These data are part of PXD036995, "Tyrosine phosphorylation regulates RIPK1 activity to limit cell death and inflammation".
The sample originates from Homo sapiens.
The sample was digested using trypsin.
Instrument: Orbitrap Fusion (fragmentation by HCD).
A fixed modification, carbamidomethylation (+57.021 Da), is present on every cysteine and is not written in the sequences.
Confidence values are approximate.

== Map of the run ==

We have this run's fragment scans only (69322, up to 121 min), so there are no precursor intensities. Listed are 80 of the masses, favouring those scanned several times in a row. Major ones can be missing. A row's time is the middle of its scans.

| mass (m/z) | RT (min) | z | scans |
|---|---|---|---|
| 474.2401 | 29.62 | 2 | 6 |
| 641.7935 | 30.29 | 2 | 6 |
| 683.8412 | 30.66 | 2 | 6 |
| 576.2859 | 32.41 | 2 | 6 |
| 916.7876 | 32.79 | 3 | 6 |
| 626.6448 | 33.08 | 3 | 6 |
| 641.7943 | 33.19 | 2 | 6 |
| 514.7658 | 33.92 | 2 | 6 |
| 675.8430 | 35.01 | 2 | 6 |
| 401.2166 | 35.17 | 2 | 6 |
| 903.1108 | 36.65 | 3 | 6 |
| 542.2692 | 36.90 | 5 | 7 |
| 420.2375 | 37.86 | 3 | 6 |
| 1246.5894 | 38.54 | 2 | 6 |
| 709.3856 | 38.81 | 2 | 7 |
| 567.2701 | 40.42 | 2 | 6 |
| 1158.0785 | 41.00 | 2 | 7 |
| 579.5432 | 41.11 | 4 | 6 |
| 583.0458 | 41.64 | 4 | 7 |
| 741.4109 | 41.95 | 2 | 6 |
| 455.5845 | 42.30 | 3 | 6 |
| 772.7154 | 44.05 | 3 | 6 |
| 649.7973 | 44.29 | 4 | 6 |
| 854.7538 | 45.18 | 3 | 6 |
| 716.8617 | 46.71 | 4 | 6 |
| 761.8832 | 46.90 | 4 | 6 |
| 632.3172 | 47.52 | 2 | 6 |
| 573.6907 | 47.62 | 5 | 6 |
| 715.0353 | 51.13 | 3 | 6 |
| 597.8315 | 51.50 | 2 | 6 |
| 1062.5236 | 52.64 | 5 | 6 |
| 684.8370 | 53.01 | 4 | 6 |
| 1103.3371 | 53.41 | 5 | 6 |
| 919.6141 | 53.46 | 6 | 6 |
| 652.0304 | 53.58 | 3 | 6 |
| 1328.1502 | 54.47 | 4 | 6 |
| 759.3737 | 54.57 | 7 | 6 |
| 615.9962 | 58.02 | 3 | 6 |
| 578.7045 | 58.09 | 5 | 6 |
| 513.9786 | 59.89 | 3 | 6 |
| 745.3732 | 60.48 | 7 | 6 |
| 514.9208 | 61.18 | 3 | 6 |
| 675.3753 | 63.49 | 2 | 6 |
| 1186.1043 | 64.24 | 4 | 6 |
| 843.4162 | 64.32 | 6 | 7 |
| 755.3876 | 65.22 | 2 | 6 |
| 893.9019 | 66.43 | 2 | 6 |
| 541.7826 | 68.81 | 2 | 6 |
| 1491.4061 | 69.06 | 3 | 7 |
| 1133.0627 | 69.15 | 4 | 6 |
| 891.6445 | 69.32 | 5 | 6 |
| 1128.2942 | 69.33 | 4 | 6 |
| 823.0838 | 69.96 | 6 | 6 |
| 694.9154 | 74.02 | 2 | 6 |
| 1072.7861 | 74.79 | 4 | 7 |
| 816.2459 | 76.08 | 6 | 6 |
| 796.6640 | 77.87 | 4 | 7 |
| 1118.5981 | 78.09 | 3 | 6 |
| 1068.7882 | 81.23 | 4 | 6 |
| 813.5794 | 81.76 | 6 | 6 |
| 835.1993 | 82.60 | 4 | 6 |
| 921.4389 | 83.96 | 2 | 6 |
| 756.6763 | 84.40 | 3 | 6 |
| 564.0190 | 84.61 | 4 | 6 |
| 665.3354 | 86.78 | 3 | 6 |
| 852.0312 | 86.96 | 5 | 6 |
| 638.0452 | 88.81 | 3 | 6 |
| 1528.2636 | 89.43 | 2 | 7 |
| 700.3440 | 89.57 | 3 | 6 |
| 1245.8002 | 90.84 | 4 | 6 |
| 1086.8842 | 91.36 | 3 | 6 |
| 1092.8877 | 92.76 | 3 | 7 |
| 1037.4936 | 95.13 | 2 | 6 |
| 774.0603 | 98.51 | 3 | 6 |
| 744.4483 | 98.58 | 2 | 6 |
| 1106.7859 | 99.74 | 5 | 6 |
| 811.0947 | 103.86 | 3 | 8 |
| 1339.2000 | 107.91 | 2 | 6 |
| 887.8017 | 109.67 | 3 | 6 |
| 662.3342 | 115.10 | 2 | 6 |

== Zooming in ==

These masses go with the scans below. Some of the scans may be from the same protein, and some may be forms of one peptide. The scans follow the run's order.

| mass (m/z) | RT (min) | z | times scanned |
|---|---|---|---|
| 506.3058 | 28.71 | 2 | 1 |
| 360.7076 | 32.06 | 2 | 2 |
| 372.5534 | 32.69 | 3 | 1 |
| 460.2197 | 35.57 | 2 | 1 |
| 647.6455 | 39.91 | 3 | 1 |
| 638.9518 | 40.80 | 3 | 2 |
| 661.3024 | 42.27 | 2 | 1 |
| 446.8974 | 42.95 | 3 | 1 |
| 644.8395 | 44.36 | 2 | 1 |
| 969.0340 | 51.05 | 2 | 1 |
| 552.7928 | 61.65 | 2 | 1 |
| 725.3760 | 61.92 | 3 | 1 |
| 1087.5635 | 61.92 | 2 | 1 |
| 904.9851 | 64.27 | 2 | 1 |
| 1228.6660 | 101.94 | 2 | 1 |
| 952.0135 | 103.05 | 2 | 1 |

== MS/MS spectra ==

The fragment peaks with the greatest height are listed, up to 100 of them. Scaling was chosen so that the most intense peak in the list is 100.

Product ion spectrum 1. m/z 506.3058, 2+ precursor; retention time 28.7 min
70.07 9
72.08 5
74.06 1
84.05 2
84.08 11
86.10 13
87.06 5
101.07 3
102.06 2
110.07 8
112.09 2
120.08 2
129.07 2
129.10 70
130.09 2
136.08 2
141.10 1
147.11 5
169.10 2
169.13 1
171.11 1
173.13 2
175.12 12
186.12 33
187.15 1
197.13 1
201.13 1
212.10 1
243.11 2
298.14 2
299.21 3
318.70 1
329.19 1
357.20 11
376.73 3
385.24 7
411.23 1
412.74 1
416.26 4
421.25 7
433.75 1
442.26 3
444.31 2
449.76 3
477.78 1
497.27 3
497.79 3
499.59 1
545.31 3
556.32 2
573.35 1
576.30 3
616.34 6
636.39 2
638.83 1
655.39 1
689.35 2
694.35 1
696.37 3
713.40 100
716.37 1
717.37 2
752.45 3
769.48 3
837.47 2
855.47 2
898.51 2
Annotation:
| m/z | ion |
|---|---|
| 175.12 | y_1 +R |
| 416.26 | y_3 +LQ |
| 545.31 | y_4 +E |
| 616.34 | y_5 +A |
| 713.40 | y_6 +P |
| 357.20 | y_6²⁺ |
| 421.25 | y_7²⁺ +K |
| 898.51 | y_8 +G |
| 449.76 | y_8²⁺ |
| 171.11 | b_2 +LG |
| 299.21 | b_3 +K |
| 696.37 | y_6-NH3 |
| 412.74 | y_7-NH3²⁺ |
| 497.79 | parent-NH3²⁺ |
| 141.10 | int(PA-CO) |
| 169.10 | int(PA) |
| 186.12 | int(GK) |
| 298.14 | int(PAE) |
| 70.07 | imm. P |
| 84.05 | imm. E-H2O |
| 84.08 | imm. K-NH3 |
| 86.10 | imm. L/I |
| 101.07 | imm. Q |
| 102.06 | imm. E |
| 112.09 | imm. R-NH3 |
Peptide matches:
* LGKPAELQR (0.99)

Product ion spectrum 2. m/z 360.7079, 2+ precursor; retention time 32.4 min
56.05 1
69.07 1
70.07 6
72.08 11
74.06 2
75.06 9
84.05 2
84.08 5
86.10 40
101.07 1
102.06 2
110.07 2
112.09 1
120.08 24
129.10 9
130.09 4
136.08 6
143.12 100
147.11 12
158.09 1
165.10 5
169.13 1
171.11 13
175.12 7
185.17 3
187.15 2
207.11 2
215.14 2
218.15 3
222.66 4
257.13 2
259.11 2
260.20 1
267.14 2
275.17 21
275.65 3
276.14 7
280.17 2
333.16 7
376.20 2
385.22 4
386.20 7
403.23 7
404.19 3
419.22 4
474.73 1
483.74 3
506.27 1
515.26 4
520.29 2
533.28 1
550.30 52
Annotation:
| m/z | ion |
|---|---|
| 147.11 | y_1 +K |
| 218.15 | y_2 +A |
| 275.17 | y_3 +G |
| 403.23 | y_4 +Q |
| 550.30 | y_5 +F |
| 275.65 | y_5²⁺ |
| 171.11 | b_2 +GI |
| 129.10 | y_1-H2O |
| 130.09 | y_1-NH3 |
| 385.22 | y_4-H2O |
| 386.20 | y_4-NH3 |
| 533.28 | y_5-NH3 |
| 267.14 | y_5-NH3²⁺ |
| 143.12 | a_2 |
| 257.13 | int(QGA) |
| 276.14 | int(FQ) |
| 333.16 | int(FQG) |
| 84.05 | imm. Q-NH3 |
| 84.08 | imm. K-NH3 |
| 86.10 | imm. L/I |
| 101.07 | imm. Q |
| 120.08 | imm. F |
Peptide matches:
* GIFQGAK (0.99)

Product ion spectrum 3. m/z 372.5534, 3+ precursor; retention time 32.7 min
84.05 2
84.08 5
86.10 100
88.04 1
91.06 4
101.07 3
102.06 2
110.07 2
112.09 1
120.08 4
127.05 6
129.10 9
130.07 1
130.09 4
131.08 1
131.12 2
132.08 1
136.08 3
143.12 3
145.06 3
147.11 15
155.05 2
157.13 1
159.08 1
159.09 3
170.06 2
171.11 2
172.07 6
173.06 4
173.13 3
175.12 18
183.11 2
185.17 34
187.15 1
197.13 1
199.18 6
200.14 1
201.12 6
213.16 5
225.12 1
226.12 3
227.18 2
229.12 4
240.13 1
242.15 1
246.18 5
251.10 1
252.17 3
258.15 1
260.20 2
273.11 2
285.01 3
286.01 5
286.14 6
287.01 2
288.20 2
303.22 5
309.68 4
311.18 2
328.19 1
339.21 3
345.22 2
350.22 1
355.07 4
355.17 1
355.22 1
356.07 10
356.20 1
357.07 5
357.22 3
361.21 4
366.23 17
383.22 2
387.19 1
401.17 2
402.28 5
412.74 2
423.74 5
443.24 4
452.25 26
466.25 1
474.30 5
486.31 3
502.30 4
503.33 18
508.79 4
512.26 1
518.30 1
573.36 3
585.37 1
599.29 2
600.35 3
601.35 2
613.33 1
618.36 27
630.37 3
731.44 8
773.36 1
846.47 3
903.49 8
Annotation:
| m/z | ion |
|---|---|
| 175.12 | y_1 +R |
| 303.22 | y_2 +K |
| 402.28 | y_3 +V |
| 503.33 | y_4 +T |
| 252.17 | y_4²⁺ |
| 618.36 | y_5 +D |
| 309.68 | y_5²⁺ |
| 731.44 | y_6 +L |
| 366.23 | y_6²⁺ |
| 846.47 | y_7 +D |
| 423.74 | y_7²⁺ |
| 903.49 | y_8 +G |
| 452.25 | y_8²⁺ |
| 508.79 | y_9²⁺ +I |
| 213.16 | b_2 +VI |
| 486.31 | y_4-NH3 |
| 600.35 | y_5-H2O |
| 357.22 | y_6-H2O²⁺ |
| 443.24 | y_8-H2O²⁺ |
| 185.17 | a_2 |
| 143.12 | int(IG-CO) |
| 145.06 | int(GD-CO) |
| 171.11 | int(IG) |
| 173.06 | int(GD) |
| 173.13 | int(TV-CO) |
| 183.11 | int(TV-H2O) |
| 201.12 | int(TV) |
| 229.12 | int(DL) |
| 286.14 | int(IGD) |
| 401.17 | int(GDLD) |
| 84.08 | imm. K-NH3 |
| 86.10 | imm. L/I |
| 88.04 | imm. D |
| 112.09 | imm. R-NH3 |
Peptide matches:
* VIGDLDTVKR (0.99)

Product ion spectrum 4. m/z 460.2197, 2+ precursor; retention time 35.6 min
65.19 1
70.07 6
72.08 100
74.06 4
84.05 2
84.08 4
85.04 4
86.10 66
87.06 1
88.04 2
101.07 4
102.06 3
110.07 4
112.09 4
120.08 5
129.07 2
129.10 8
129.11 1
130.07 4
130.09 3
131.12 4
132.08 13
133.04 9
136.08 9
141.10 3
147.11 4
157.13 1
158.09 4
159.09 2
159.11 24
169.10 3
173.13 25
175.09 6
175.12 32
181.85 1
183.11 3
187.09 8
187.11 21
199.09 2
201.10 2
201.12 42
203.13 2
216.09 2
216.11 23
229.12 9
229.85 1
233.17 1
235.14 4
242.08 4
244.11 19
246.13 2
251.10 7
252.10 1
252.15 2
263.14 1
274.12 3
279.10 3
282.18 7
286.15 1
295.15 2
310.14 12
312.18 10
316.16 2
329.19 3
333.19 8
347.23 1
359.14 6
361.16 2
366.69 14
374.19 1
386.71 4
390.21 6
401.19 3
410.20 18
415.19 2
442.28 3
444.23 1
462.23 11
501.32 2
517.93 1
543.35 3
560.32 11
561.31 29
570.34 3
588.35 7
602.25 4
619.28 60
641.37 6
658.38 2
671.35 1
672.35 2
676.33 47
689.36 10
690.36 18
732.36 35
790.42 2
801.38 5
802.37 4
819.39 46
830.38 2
Annotation:
| m/z | ion |
|---|---|
| 175.12 | y_1 +R |
| 333.19 | y_3 +TG |
| 462.23 | y_4 +E |
| 676.33 | y_6 +DV |
| 244.11 | b_2 +GW |
| 359.14 | b_3 +D |
| 158.09 | y_1-NH3 |
| 316.16 | y_3-NH3 |
| 216.11 | a_2 |
| 72.08 | imm. V |
| 74.06 | imm. T |
| 84.05 | imm. E-H2O |
| 88.04 | imm. D |
| 102.06 | imm. E |
| 112.09 | imm. R-NH3 |
| 159.09 | imm. W |
Peptide matches:
* GWDVETGR (0.98)

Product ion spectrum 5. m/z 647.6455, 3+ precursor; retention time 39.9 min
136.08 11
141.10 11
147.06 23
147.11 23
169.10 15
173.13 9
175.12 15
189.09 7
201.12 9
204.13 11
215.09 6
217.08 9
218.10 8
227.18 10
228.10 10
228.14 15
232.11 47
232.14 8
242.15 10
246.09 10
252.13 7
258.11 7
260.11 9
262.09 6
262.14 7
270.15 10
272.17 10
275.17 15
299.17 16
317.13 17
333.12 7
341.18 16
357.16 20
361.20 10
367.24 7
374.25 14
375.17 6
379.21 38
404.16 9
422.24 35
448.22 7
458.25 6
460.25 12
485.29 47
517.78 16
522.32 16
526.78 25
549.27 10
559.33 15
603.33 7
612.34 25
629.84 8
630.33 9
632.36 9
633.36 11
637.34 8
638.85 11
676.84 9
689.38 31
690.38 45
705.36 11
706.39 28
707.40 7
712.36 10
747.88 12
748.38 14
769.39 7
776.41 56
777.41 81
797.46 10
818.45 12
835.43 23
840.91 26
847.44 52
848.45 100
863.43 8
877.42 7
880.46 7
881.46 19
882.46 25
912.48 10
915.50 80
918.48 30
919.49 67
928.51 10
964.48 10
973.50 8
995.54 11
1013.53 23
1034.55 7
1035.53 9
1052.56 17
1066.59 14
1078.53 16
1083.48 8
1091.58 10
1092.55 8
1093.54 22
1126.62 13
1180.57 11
Annotation:
| m/z | ion |
|---|---|
| 175.12 | y_1 +R |
| 272.17 | y_2 +P |
| 522.32 | y_4 +HL |
| 637.34 | y_5 +D |
| 928.51 | y_7 +YK |
| 1091.58 | y_8 +Y |
| 676.84 | y_11²⁺ +GGF |
| 712.36 | y_12²⁺ +A |
| 747.88 | y_13²⁺ +A |
| 840.91 | y_15²⁺ +GE |
| 260.11 | b_2 +CV |
| 317.13 | b_3 +G |
| 232.11 | a_2 |
| 136.08 | imm. Y |
| 748.38 | y_13²⁺ M+1 |
Peptide matches:
* CVGEAAGGFYYKDHLPR via the M+1 peak (0.90)

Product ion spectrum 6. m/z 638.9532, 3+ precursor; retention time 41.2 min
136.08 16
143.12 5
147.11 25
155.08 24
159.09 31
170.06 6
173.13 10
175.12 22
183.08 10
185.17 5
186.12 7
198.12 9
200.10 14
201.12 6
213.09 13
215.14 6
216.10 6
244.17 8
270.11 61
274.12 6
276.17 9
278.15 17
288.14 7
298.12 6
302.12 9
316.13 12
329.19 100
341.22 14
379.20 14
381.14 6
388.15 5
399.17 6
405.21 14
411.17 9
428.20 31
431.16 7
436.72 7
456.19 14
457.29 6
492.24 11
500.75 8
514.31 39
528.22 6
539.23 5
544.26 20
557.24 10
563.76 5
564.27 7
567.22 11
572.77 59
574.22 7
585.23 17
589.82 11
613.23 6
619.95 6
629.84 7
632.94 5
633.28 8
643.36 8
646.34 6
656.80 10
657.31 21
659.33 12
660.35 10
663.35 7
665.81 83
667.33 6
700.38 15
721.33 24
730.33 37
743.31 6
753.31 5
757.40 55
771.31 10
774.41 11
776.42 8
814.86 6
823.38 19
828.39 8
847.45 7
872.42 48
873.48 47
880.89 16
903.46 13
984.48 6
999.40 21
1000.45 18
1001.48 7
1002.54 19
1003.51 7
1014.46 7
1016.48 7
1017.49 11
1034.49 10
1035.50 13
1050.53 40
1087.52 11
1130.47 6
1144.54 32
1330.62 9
Annotation:
| m/z | ion |
|---|---|
| 175.12 | y_1 +R |
| 329.19 | y_3 +PG |
| 457.29 | y_4 +K |
| 514.31 | y_5 +G |
| 643.36 | y_6 +E |
| 700.38 | y_7 +G |
| 757.40 | y_8 +G |
| 379.20 | y_8²⁺ |
| 872.42 | y_9 +D |
| 436.72 | y_9²⁺ |
| 500.75 | y_10²⁺ +Q |
| 1087.52 | y_11 +S |
| 544.26 | y_11²⁺ |
| 1144.54 | y_12 +G |
| 572.77 | y_12²⁺ |
| 1330.62 | y_13 +W |
| 665.81 | y_13²⁺ |
| 730.33 | y_14²⁺ +E |
| 823.38 | y_15²⁺ +W |
| 880.89 | y_16²⁺ +D |
| 619.95 | y_17³⁺ +P |
| 155.08 | b_2 +GP |
| 270.11 | b_3 +D |
| 456.19 | b_4 +W |
| 585.23 | b_5 +E |
| 771.31 | b_6 +W |
| 492.24 | y_10-NH3²⁺ |
| 563.76 | y_12-H2O²⁺ |
| 656.80 | y_13-H2O²⁺ |
| 657.31 | y_13-NH3²⁺ |
| 721.33 | y_14-H2O²⁺ |
| 814.86 | y_15-NH3²⁺ |
| 567.22 | b_5-H2O |
| 753.31 | b_6-H2O |
| 428.20 | a_4 |
| 557.24 | a_5 |
| 632.94 | parent-H2O³⁺ |
| 633.28 | parent-NH3³⁺ |
| 186.12 | int(GK) |
| 213.09 | int(PD) |
| 216.10 | int(SQ) |
| 274.12 | int(DW-CO) |
| 288.14 | int(WE-CO) |
| 298.12 | int(WE-H2O) |
| 302.12 | int(DW) |
| 316.13 | int(WE) |
| 388.15 | int(GSQD) |
| 399.17 | int(PDW) |
| 431.16 | int(DWE) |
| 528.22 | int(PDWE) |
| 159.09 | imm. W |
| 564.27 | y_12-H2O²⁺ M+1 |
Peptide matches:
* GPDWEWGSQDGGEGKPGR (0.99)

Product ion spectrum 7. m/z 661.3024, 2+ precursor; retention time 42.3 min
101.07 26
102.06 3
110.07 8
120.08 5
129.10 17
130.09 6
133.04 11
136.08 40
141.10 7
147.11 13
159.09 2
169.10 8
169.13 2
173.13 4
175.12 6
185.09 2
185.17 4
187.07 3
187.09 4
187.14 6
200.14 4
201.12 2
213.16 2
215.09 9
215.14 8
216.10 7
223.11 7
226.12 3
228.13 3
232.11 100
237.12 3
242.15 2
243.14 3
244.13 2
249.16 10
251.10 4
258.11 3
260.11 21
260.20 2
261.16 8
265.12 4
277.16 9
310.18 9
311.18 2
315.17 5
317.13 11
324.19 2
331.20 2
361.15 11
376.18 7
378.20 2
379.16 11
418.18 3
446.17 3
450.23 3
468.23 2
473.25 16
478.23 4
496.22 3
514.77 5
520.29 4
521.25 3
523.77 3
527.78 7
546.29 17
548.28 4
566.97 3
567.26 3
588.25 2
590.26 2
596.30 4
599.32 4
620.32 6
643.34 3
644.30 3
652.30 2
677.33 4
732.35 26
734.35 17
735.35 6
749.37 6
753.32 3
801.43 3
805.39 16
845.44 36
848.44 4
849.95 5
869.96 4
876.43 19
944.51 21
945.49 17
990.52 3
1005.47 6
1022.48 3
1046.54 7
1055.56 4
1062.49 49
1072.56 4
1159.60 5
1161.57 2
Annotation:
| m/z | ion |
|---|---|
| 147.11 | y_1 +K |
| 310.18 | y_2 +Y |
| 473.25 | y_3 +Y |
| 620.32 | y_4 +F |
| 677.33 | y_5 +G |
| 734.35 | y_6 +G |
| 805.39 | y_7 +A |
| 876.43 | y_8 +A |
| 1005.47 | y_9 +E |
| 1062.49 | y_10 +G |
| 1161.57 | y_11 +V |
| 260.11 | b_2 +CV |
| 317.13 | b_3 +G |
| 446.17 | b_4 +E |
| 588.25 | b_6 +AA |
| 129.10 | y_1-H2O |
| 130.09 | y_1-NH3 |
| 133.04 | a_1 |
| 232.11 | a_2 |
| 418.18 | a_4 |
| 652.30 | parent-H2O²⁺ |
| 187.07 | int(GE) |
| 258.11 | int(GEA) |
| 102.06 | imm. E |
| 120.08 | imm. F |
| 136.08 | imm. Y |
Peptide matches:
* CVGEAAGGFYYK (0.99)

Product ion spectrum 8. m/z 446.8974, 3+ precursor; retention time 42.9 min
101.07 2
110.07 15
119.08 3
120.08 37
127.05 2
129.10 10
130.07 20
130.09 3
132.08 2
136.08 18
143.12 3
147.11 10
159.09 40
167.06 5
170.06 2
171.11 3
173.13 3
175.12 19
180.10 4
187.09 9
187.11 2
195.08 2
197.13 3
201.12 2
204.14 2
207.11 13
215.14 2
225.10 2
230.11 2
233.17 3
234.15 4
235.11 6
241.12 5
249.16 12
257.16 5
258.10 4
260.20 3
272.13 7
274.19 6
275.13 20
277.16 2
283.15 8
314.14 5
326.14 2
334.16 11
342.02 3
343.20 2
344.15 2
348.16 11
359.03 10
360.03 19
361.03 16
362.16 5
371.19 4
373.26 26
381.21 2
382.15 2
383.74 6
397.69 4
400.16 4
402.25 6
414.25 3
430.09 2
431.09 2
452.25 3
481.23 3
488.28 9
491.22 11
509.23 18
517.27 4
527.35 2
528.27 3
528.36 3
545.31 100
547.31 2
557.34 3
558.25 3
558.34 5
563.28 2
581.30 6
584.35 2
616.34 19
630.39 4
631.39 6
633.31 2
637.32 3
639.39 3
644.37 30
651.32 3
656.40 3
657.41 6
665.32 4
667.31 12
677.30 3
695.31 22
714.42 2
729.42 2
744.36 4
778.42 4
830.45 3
Annotation:
| m/z | ion |
|---|---|
| 175.12 | y_1 +R |
| 274.19 | y_2 +V |
| 373.26 | y_3 +V |
| 488.28 | y_4 +D |
| 545.31 | y_5 +G |
| 644.37 | y_6 +V |
| 830.45 | y_7 +W |
| 275.13 | b_2 +HH |
| 362.16 | b_3 +S |
| 509.23 | b_4 +F |
| 695.31 | b_5 +W |
| 348.16 | b_5²⁺ |
| 397.69 | b_6²⁺ +V |
| 257.16 | y_2-NH3 |
| 344.15 | b_3-H2O |
| 491.22 | b_4-H2O |
| 677.30 | b_5-H2O |
| 334.16 | a_3 |
| 481.23 | a_4 |
| 667.31 | a_5 |
| 207.11 | int(SF-CO) |
| 225.10 | int(HS) |
| 235.11 | int(SF) |
| 272.13 | int(VGD) |
| 371.19 | int(VGDV) |
| 558.25 | int(HSFW) |
| 110.07 | imm. H |
| 120.08 | imm. F |
| 159.09 | imm. W |
Peptide matches:
* HHSFWVGDVVR (0.99)

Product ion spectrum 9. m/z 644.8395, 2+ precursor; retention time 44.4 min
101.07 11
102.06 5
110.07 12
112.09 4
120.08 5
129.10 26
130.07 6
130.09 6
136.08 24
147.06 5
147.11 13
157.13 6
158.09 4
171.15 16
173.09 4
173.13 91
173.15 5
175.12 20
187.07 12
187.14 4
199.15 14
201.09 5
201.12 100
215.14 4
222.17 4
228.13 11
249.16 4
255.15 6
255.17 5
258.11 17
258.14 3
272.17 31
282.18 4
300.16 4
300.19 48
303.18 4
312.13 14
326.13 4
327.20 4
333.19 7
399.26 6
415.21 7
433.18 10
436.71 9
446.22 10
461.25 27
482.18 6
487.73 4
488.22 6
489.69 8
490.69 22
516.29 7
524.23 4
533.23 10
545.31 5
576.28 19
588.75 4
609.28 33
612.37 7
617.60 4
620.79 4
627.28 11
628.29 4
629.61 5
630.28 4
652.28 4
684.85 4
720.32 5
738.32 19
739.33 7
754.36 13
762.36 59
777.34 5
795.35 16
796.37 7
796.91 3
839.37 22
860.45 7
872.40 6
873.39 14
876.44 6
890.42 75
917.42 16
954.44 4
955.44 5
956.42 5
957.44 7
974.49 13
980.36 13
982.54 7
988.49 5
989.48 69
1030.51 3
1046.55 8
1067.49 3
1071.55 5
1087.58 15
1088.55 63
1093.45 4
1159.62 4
Annotation:
| m/z | ion |
|---|---|
| 175.12 | y_1 +R |
| 333.19 | y_3 +GT |
| 461.25 | y_4 +Q |
| 576.28 | y_5 +D |
| 762.36 | y_6 +W |
| 890.42 | y_7 +Q |
| 989.48 | y_8 +V |
| 1088.55 | y_9 +V |
| 201.12 | b_2 +TV |
| 300.19 | b_3 +V |
| 399.26 | b_4 +V |
| 158.09 | y_1-NH3 |
| 872.40 | y_7-H2O |
| 873.39 | y_7-NH3 |
| 436.71 | y_7-H2O²⁺ |
| 282.18 | b_3-H2O |
| 173.13 | a_2 |
| 171.15 | int(VV-CO) |
| 199.15 | int(VV) |
| 228.13 | int(VQ) |
| 327.20 | int(VVQ) |
| 101.07 | imm. Q |
| 112.09 | imm. R-NH3 |
Peptide matches:
* TVVVQWDQGTR (0.99)
Another precursor seems to contribute: GEALYGYCNLK [z=2] - y_1 147.11, b_2 187.07, b_3 258.11, y_6 754.36, y_7 917.42, y_8 1030.51

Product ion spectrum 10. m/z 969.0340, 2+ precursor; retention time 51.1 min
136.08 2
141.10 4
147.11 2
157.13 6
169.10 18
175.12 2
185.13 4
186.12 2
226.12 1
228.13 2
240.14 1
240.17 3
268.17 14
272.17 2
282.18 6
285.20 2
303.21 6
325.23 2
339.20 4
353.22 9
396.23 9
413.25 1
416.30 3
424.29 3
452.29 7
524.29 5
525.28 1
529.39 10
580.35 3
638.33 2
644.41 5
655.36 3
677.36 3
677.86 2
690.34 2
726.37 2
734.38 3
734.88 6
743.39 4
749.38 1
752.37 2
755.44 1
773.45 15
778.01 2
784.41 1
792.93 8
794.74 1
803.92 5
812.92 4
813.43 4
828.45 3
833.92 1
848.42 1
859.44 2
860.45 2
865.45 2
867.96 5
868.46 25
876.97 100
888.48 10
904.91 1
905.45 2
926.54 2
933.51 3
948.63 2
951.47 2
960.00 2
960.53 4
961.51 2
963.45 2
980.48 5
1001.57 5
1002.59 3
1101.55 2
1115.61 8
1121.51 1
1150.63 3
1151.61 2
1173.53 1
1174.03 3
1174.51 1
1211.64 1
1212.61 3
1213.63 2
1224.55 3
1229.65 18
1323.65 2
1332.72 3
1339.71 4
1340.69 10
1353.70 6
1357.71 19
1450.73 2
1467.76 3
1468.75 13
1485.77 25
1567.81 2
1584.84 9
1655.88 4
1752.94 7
Annotation:
| m/z | ion |
|---|---|
| 147.11 | y_1 +K |
| 303.21 | y_2 +R |
| 416.30 | y_3 +I |
| 529.39 | y_4 +L |
| 644.41 | y_5 +D |
| 773.45 | y_6 +E |
| 888.48 | y_7 +D |
| 1001.57 | y_8 +L |
| 1115.61 | y_9 +N |
| 1229.65 | y_10 +N |
| 1357.71 | y_11 +Q |
| 1485.77 | y_12 +Q |
| 743.39 | y_12²⁺ |
| 1584.84 | y_13 +V |
| 792.93 | y_13²⁺ |
| 1655.88 | y_14 +A |
| 828.45 | y_14²⁺ |
| 1752.94 | y_15 +P |
| 876.97 | y_15²⁺ |
| 933.51 | y_16²⁺ +L |
| 185.13 | b_2 +AL |
| 282.18 | b_3 +P |
| 353.22 | b_4 +A |
| 452.29 | b_5 +V |
| 580.35 | b_6 +Q |
| 755.44 | y_6-H2O |
| 1211.64 | y_10-H2O |
| 1339.71 | y_11-H2O |
| 1340.69 | y_11-NH3 |
| 1467.76 | y_12-H2O |
| 1468.75 | y_12-NH3 |
| 734.38 | y_12-H2O²⁺ |
| 734.88 | y_12-NH3²⁺ |
| 1567.81 | y_13-NH3 |
| 784.41 | y_13-NH3²⁺ |
| 867.96 | y_15-H2O²⁺ |
| 868.46 | y_15-NH3²⁺ |
| 157.13 | a_2 |
| 325.23 | a_4 |
| 424.29 | a_5 |
| 141.10 | int(PA-CO) |
| 169.10 | int(PA) |
| 228.13 | int(VQ) |
| 268.17 | int(PAV) |
| 396.23 | int(PAVQ) |
| 524.29 | int(PAVQQ) |
| 638.33 | int(PAVQQN) |
Peptide matches:
* ALPAVQQNNLDEDLIRK (0.99)

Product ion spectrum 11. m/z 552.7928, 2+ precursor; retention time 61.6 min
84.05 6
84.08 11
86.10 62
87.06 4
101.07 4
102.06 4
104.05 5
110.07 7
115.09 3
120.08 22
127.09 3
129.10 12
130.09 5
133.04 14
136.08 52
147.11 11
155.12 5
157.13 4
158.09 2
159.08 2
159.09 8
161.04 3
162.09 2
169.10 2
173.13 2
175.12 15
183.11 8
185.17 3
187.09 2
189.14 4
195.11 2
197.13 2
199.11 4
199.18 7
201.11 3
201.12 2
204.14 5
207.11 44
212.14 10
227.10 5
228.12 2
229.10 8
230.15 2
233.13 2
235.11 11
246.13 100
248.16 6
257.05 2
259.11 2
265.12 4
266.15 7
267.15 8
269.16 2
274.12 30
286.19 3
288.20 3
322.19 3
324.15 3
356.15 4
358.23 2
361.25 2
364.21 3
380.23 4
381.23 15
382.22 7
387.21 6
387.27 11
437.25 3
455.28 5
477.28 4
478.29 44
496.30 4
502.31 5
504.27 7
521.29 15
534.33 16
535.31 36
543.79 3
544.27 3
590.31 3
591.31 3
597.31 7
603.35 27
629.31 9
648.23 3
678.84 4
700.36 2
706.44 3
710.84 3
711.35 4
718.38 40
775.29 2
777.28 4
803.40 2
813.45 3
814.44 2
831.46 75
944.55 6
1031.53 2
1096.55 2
Annotation:
| m/z | ion |
|---|---|
| 175.12 | y_1 +R |
| 288.20 | y_2 +L |
| 387.27 | y_3 +V |
| 603.35 | y_5 +TD |
| 718.38 | y_6 +D |
| 831.46 | y_7 +L |
| 944.55 | y_8 +L |
| 274.12 | b_2 +CL |
| 387.21 | b_3 +L |
| 158.09 | y_1-NH3 |
| 700.36 | y_6-H2O |
| 813.45 | y_7-H2O |
| 133.04 | a_1 |
| 246.13 | a_2 |
| 543.79 | parent-H2O²⁺ |
| 86.10 | imm. L/I |
Peptide matches:
* CLLDTDVLR (0.99)

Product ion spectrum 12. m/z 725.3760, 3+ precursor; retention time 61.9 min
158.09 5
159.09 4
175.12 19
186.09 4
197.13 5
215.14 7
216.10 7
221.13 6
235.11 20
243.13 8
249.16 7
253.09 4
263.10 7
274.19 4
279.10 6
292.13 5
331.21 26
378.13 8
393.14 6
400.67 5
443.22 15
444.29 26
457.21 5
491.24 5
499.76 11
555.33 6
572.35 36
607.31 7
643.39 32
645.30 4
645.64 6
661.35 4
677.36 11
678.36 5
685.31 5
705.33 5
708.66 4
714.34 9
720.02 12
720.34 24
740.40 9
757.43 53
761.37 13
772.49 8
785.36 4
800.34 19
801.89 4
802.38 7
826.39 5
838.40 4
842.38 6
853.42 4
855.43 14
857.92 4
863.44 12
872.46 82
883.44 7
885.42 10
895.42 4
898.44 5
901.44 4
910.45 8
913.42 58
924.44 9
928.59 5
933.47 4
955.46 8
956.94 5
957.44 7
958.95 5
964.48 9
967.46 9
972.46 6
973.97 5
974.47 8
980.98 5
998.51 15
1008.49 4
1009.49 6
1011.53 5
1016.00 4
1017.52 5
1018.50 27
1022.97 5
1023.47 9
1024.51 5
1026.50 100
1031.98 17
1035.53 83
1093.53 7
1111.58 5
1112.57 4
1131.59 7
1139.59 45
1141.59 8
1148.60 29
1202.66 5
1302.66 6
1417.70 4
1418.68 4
Annotation:
| m/z | ion |
|---|---|
| 175.12 | y_1 +R |
| 274.19 | y_2 +V |
| 331.21 | y_3 +G |
| 444.29 | y_4 +I |
| 572.35 | y_5 +Q |
| 643.39 | y_6 +A |
| 757.43 | y_7 +N |
| 872.46 | y_8 +D |
| 1035.53 | y_9 +Y |
| 1148.60 | y_10 +L |
| 292.13 | b_3 +AGY |
| 685.31 | b_7 |
| 800.34 | b_8 +D |
| 400.67 | b_8²⁺ |
| 913.42 | b_9 +L |
| 457.21 | b_9²⁺ |
| 1026.50 | b_10 +L |
| 1139.59 | b_11 +L |
| 1302.66 | b_12 +Y |
| 1417.70 | b_13 +D |
| 801.89 | b_15²⁺ +NA |
| 158.09 | y_1-NH3 |
| 555.33 | y_5-NH3 |
| 740.40 | y_7-NH3 |
| 855.43 | y_8-NH3 |
| 1017.52 | y_9-H2O |
| 1018.50 | y_9-NH3 |
| 1131.59 | y_10-NH3 |
| 895.42 | b_9-H2O |
| 1008.49 | b_10-H2O |
| 1009.49 | b_10-NH3 |
| 885.42 | a_9 |
| 998.51 | a_10 |
| 186.09 | int(QG) |
| 253.09 | int(HD) |
| 279.10 | int(YD) |
| 393.14 | int(YDN) |
Peptide matches:
* AGYQGAHDLLLYDNAQIGVR (0.99)

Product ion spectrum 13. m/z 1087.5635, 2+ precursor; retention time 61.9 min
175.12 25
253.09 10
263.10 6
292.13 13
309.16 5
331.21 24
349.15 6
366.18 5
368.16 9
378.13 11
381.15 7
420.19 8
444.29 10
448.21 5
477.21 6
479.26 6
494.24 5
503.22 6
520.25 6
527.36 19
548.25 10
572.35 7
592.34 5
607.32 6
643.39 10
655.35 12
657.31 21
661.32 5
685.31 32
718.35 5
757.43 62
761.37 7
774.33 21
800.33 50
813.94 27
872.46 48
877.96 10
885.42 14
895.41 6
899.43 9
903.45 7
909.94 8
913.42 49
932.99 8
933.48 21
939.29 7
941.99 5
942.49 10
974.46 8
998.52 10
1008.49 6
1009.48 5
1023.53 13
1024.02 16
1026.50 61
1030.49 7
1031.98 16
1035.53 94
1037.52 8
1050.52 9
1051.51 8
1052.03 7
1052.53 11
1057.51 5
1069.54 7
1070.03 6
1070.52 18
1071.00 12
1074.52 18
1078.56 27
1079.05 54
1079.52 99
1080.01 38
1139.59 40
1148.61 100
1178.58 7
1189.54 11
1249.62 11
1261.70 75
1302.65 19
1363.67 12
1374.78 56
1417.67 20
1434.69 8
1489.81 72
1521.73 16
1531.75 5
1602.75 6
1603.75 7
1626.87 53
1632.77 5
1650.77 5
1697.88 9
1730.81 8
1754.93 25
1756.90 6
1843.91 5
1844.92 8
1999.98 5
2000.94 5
Same neutral mass as scan 12, in a different charge state and at about the same time. Shared peaks include that scan's y_3, y_4, y_5, y_6, y_7, y_8, y_9 and y_10.
Annotation:
| m/z | ion |
|---|---|
| 175.12 | y_1 +R |
| 331.21 | y_3 +GV |
| 444.29 | y_4 +I |
| 572.35 | y_5 +Q |
| 643.39 | y_6 +A |
| 757.43 | y_7 +N |
| 872.46 | y_8 +D |
| 1035.53 | y_9 +Y |
| 1148.61 | y_10 +L |
| 1261.70 | y_11 +L |
| 1374.78 | y_12 +L |
| 1489.81 | y_13 +D |
| 1626.87 | y_14 +H |
| 813.94 | y_14²⁺ |
| 1754.93 | y_16 +GA |
| 877.96 | y_16²⁺ |
| 941.99 | y_17²⁺ +Q |
| 1023.53 | y_18²⁺ +Y |
| 1052.03 | y_19²⁺ +G |
| 292.13 | b_3 +AGY |
| 420.19 | b_4 +Q |
| 477.21 | b_5 +G |
| 548.25 | b_6 +A |
| 685.31 | b_7 +H |
| 800.33 | b_8 +D |
| 913.42 | b_9 +L |
| 1026.50 | b_10 +L |
| 1139.59 | b_11 +L |
| 1302.65 | b_12 +Y |
| 1417.67 | b_13 +D |
| 1602.75 | b_15 +NA |
| 1730.81 | b_16 +Q |
| 1843.91 | b_17 +I |
| 1999.98 | b_19 +GV |
| 932.99 | y_17-H2O²⁺ |
| 933.48 | y_17-NH3²⁺ |
| 895.41 | b_9-H2O |
| 1008.49 | b_10-H2O |
| 1009.48 | b_10-NH3 |
| 520.25 | a_6 |
| 657.31 | a_7 |
| 885.42 | a_9 |
| 1078.56 | parent-H2O²⁺ |
| 1079.05 | parent-NH3²⁺ |
| 253.09 | int(HD) |
| 349.15 | int(GYQ) |
| 366.18 | int(HDL) |
| 381.15 | int(GAHD) |
| 479.26 | int(HDLL) |
| 942.49 | y_17²⁺ M+1 |
| 1052.53 | y_19²⁺ M+1 |
| 1603.75 | b_15 M+1 |
| 1844.92 | b_17 M+1 |
Peptide matches:
* AGYQGAHDLLLYDNAQIGVR (0.99)

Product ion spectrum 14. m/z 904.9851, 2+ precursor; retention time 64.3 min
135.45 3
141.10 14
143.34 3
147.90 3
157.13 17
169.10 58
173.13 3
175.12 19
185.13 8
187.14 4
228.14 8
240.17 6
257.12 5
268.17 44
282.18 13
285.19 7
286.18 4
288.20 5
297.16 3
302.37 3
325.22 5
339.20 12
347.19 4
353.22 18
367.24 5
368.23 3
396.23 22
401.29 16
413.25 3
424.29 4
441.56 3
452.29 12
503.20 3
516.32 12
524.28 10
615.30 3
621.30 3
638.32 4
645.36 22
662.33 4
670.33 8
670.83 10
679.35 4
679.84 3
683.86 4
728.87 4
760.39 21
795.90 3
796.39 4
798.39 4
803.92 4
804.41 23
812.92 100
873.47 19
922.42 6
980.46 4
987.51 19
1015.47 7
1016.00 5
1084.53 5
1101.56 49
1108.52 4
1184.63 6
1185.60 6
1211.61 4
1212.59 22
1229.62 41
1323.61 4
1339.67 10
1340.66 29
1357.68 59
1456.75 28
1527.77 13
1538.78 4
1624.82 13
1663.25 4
Relative to scan 10, the neutral mass is about 128.10 Da lighter. Shared peaks include scan 10's b_2, b_3, b_4 and b_5. Moved by the same mass: that scan's y_2 to 175.12 (y_1 here), y_3 to 288.20 (y_2 here), y_4 to 401.29 (y_3 here), y_5 to 516.32 (y_4 here), y_6 to 645.36 (y_5 here).
Annotation:
| m/z | ion |
|---|---|
| 175.12 | y_1 +R |
| 288.20 | y_2 +I |
| 401.29 | y_3 +L |
| 516.32 | y_4 +D |
| 645.36 | y_5 +E |
| 760.39 | y_6 +D |
| 873.47 | y_7 +L |
| 987.51 | y_8 +N |
| 1101.56 | y_9 +N |
| 1229.62 | y_10 +Q |
| 615.30 | y_10²⁺ |
| 1357.68 | y_11 +Q |
| 679.35 | y_11²⁺ |
| 1456.75 | y_12 +V |
| 728.87 | y_12²⁺ |
| 1527.77 | y_13 +A |
| 1624.82 | y_14 +P |
| 812.92 | y_14²⁺ |
| 185.13 | b_2 +AL |
| 282.18 | b_3 +P |
| 353.22 | b_4 +A |
| 452.29 | b_5 +V |
| 1084.53 | y_9-NH3 |
| 1211.61 | y_10-H2O |
| 1212.59 | y_10-NH3 |
| 1339.67 | y_11-H2O |
| 1340.66 | y_11-NH3 |
| 670.33 | y_11-H2O²⁺ |
| 670.83 | y_11-NH3²⁺ |
| 803.92 | y_14-H2O²⁺ |
| 804.41 | y_14-NH3²⁺ |
| 157.13 | a_2 |
| 325.22 | a_4 |
| 424.29 | a_5 |
| 141.10 | int(PA-CO) |
| 169.10 | int(PA) |
| 228.14 | int(VQ) |
| 257.12 | int(QQ) |
| 268.17 | int(PAV) |
| 396.23 | int(PAVQ) |
| 524.28 | int(PAVQQ) |
| 638.32 | int(PAVQQN) |
Peptide matches:
* ALPAVQQNNLDEDLIR (0.99)

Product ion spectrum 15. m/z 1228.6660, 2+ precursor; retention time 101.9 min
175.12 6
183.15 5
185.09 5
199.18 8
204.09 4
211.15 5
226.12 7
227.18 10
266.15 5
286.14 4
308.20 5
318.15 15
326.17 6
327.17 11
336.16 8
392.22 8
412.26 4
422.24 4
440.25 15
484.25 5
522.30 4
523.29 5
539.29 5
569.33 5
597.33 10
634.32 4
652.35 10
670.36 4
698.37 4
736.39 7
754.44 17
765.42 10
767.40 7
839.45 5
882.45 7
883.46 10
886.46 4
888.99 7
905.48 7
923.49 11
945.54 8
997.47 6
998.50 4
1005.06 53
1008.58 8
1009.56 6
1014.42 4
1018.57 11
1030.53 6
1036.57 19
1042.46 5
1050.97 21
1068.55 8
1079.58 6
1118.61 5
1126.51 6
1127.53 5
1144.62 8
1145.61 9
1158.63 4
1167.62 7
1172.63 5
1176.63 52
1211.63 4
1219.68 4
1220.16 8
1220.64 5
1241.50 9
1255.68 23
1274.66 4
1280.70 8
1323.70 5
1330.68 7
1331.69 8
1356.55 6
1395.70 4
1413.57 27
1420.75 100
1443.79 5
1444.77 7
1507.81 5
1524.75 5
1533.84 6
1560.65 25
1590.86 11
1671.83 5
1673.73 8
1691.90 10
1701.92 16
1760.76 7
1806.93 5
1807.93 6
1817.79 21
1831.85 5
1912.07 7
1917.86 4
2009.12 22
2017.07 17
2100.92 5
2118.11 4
Annotation:
| m/z | ion |
|---|---|
| 736.39 | y_8 |
| 883.46 | y_9 +F |
| 1079.58 | y_11 +PV |
| 1176.63 | y_12 +P |
| 1323.70 | y_13 +F |
| 1420.75 | y_14 +P |
| 1533.84 | y_15 +I |
| 1590.86 | y_16 +G |
| 1691.90 | y_17 +T |
| 1806.93 | y_18 +D |
| 2017.07 | y_20 +PL |
| 2118.11 | y_21 +T |
| 211.15 | b_2 +LP |
| 440.25 | b_4 +QT |
| 765.42 | b_7 +PLD |
| 923.49 | b_9 +TG |
| 1036.57 | b_10 +I |
| 1280.70 | b_12 +PF |
| 1158.63 | y_12-H2O |
| 422.24 | b_4-H2O |
| 905.48 | b_9-H2O |
| 1018.57 | b_10-H2O |
| 183.15 | a_2 |
| 412.26 | a_4 |
| 1008.58 | a_10 |
| 1220.16 | parent-NH3²⁺ |
| 318.15 | int(FST-H2O) |
| 326.17 | int(PLD) |
| 327.17 | int(PQT) |
| 336.16 | int(FST) |
| 597.33 | int(PLDTGI) |
| 1807.93 | y_18 M+1 |
Peptide matches:
* LPQTPLDTGIPFPPVFSTSSAGVK (0.99)

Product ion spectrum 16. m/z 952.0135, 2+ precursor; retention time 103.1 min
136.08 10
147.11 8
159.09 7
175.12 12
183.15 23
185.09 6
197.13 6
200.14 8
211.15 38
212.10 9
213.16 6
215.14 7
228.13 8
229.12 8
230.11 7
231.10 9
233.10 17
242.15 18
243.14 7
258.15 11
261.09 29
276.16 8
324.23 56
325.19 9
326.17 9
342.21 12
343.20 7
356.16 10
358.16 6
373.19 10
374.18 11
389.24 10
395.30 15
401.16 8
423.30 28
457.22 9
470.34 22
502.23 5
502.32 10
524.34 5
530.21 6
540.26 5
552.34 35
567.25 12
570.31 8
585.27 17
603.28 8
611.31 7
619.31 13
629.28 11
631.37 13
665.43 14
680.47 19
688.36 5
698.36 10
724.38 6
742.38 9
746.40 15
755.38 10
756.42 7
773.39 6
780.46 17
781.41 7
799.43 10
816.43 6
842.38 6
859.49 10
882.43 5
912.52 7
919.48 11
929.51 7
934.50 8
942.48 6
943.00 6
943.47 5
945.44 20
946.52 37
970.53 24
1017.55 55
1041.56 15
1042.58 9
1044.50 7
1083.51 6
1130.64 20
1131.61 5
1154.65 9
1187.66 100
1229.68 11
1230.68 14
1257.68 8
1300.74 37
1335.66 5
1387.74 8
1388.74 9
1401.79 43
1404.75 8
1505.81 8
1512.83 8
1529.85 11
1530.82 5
Annotation:
| m/z | ion |
|---|---|
| 147.11 | y_1 +K |
| 276.16 | y_2 +E |
| 389.24 | y_3 +I |
| 502.32 | y_4 +L |
| 631.37 | y_5 +E |
| 746.40 | y_6 +D |
| 859.49 | y_7 +I |
| 946.52 | y_8 +S |
| 1017.55 | y_9 +A |
| 1130.64 | y_10 +L |
| 1187.66 | y_11 +G |
| 1300.74 | y_12 +L |
| 1401.79 | y_13 +T |
| 1529.85 | y_14 +Q |
| 261.09 | b_2 +EM |
| 374.18 | b_3 +L |
| 502.23 | b_4 +Q |
| 603.28 | b_5 +T |
| 773.39 | b_7 +LG |
| 258.15 | y_2-H2O |
| 1512.83 | y_14-NH3 |
| 756.42 | y_14-H2O²⁺ |
| 585.27 | b_5-H2O |
| 698.36 | b_6-H2O |
| 755.38 | b_7-H2O |
| 233.10 | a_2 |
| 943.00 | parent-H2O²⁺ |
| 242.15 | int(GLA) |
| 325.19 | int(LQT-H2O) |
| 343.20 | int(LQT) |
| 358.16 | int(IDE) |
| 373.19 | int(MLQ) |
Peptide matches:
* EMLQTLGLASIDELIEK (0.99)

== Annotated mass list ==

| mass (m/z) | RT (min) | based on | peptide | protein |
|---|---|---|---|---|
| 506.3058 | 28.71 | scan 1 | LGKPAELQR | MIB2 |
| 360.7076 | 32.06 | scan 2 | GIFQGAK | MIB2 |
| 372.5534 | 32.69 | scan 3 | VIGDLDTVKR | MIB2 |
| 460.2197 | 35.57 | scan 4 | GWDVETGR | MIB2 |
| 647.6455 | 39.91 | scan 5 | CVGEAAGGFYYKDHLPR via the M+1 peak | MIB2 |
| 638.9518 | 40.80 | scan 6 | GPDWEWGSQDGGEGKPGR | MIB2 |
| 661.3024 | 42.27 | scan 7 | CVGEAAGGFYYK | MIB2 |
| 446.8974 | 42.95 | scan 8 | HHSFWVGDVVR | MIB2 |
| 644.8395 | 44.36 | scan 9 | TVVVQWDQGTR | MIB2 |
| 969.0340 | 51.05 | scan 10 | ALPAVQQNNLDEDLIRK | UBA1 |
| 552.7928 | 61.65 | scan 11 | CLLDTDVLR | MIB2 |
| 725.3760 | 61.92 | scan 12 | AGYQGAHDLLLYDNAQIGVR | MIB2 |
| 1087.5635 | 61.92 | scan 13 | AGYQGAHDLLLYDNAQIGVR | MIB2 |
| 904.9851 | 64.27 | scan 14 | ALPAVQQNNLDEDLIR | UBA1 |
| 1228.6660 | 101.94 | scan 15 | LPQTPLDTGIPFPPVFSTSSAGVK | KDM3B |
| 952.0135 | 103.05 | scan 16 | EMLQTLGLASIDELIEK | GLDC |

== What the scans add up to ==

- Scans 1, 2, 3, 4, 5, 6, 7, 8, 9, 11, 12 and 13: 11 peptides of E3 ubiquitin-protein ligase MIB2 (MIB2, Q96AX9). These scans cover residues 51-61, 66-85, 156-162, 166-183, 189-196, 223-248, 265-273 and 325-345 of its 955 residues.
- Scans 10 and 14: 2 peptides of Ubiquitin-like modifier-activating enzyme 1 (UBA1, P22314). These scans cover residues 369-385 of its 1058 residues.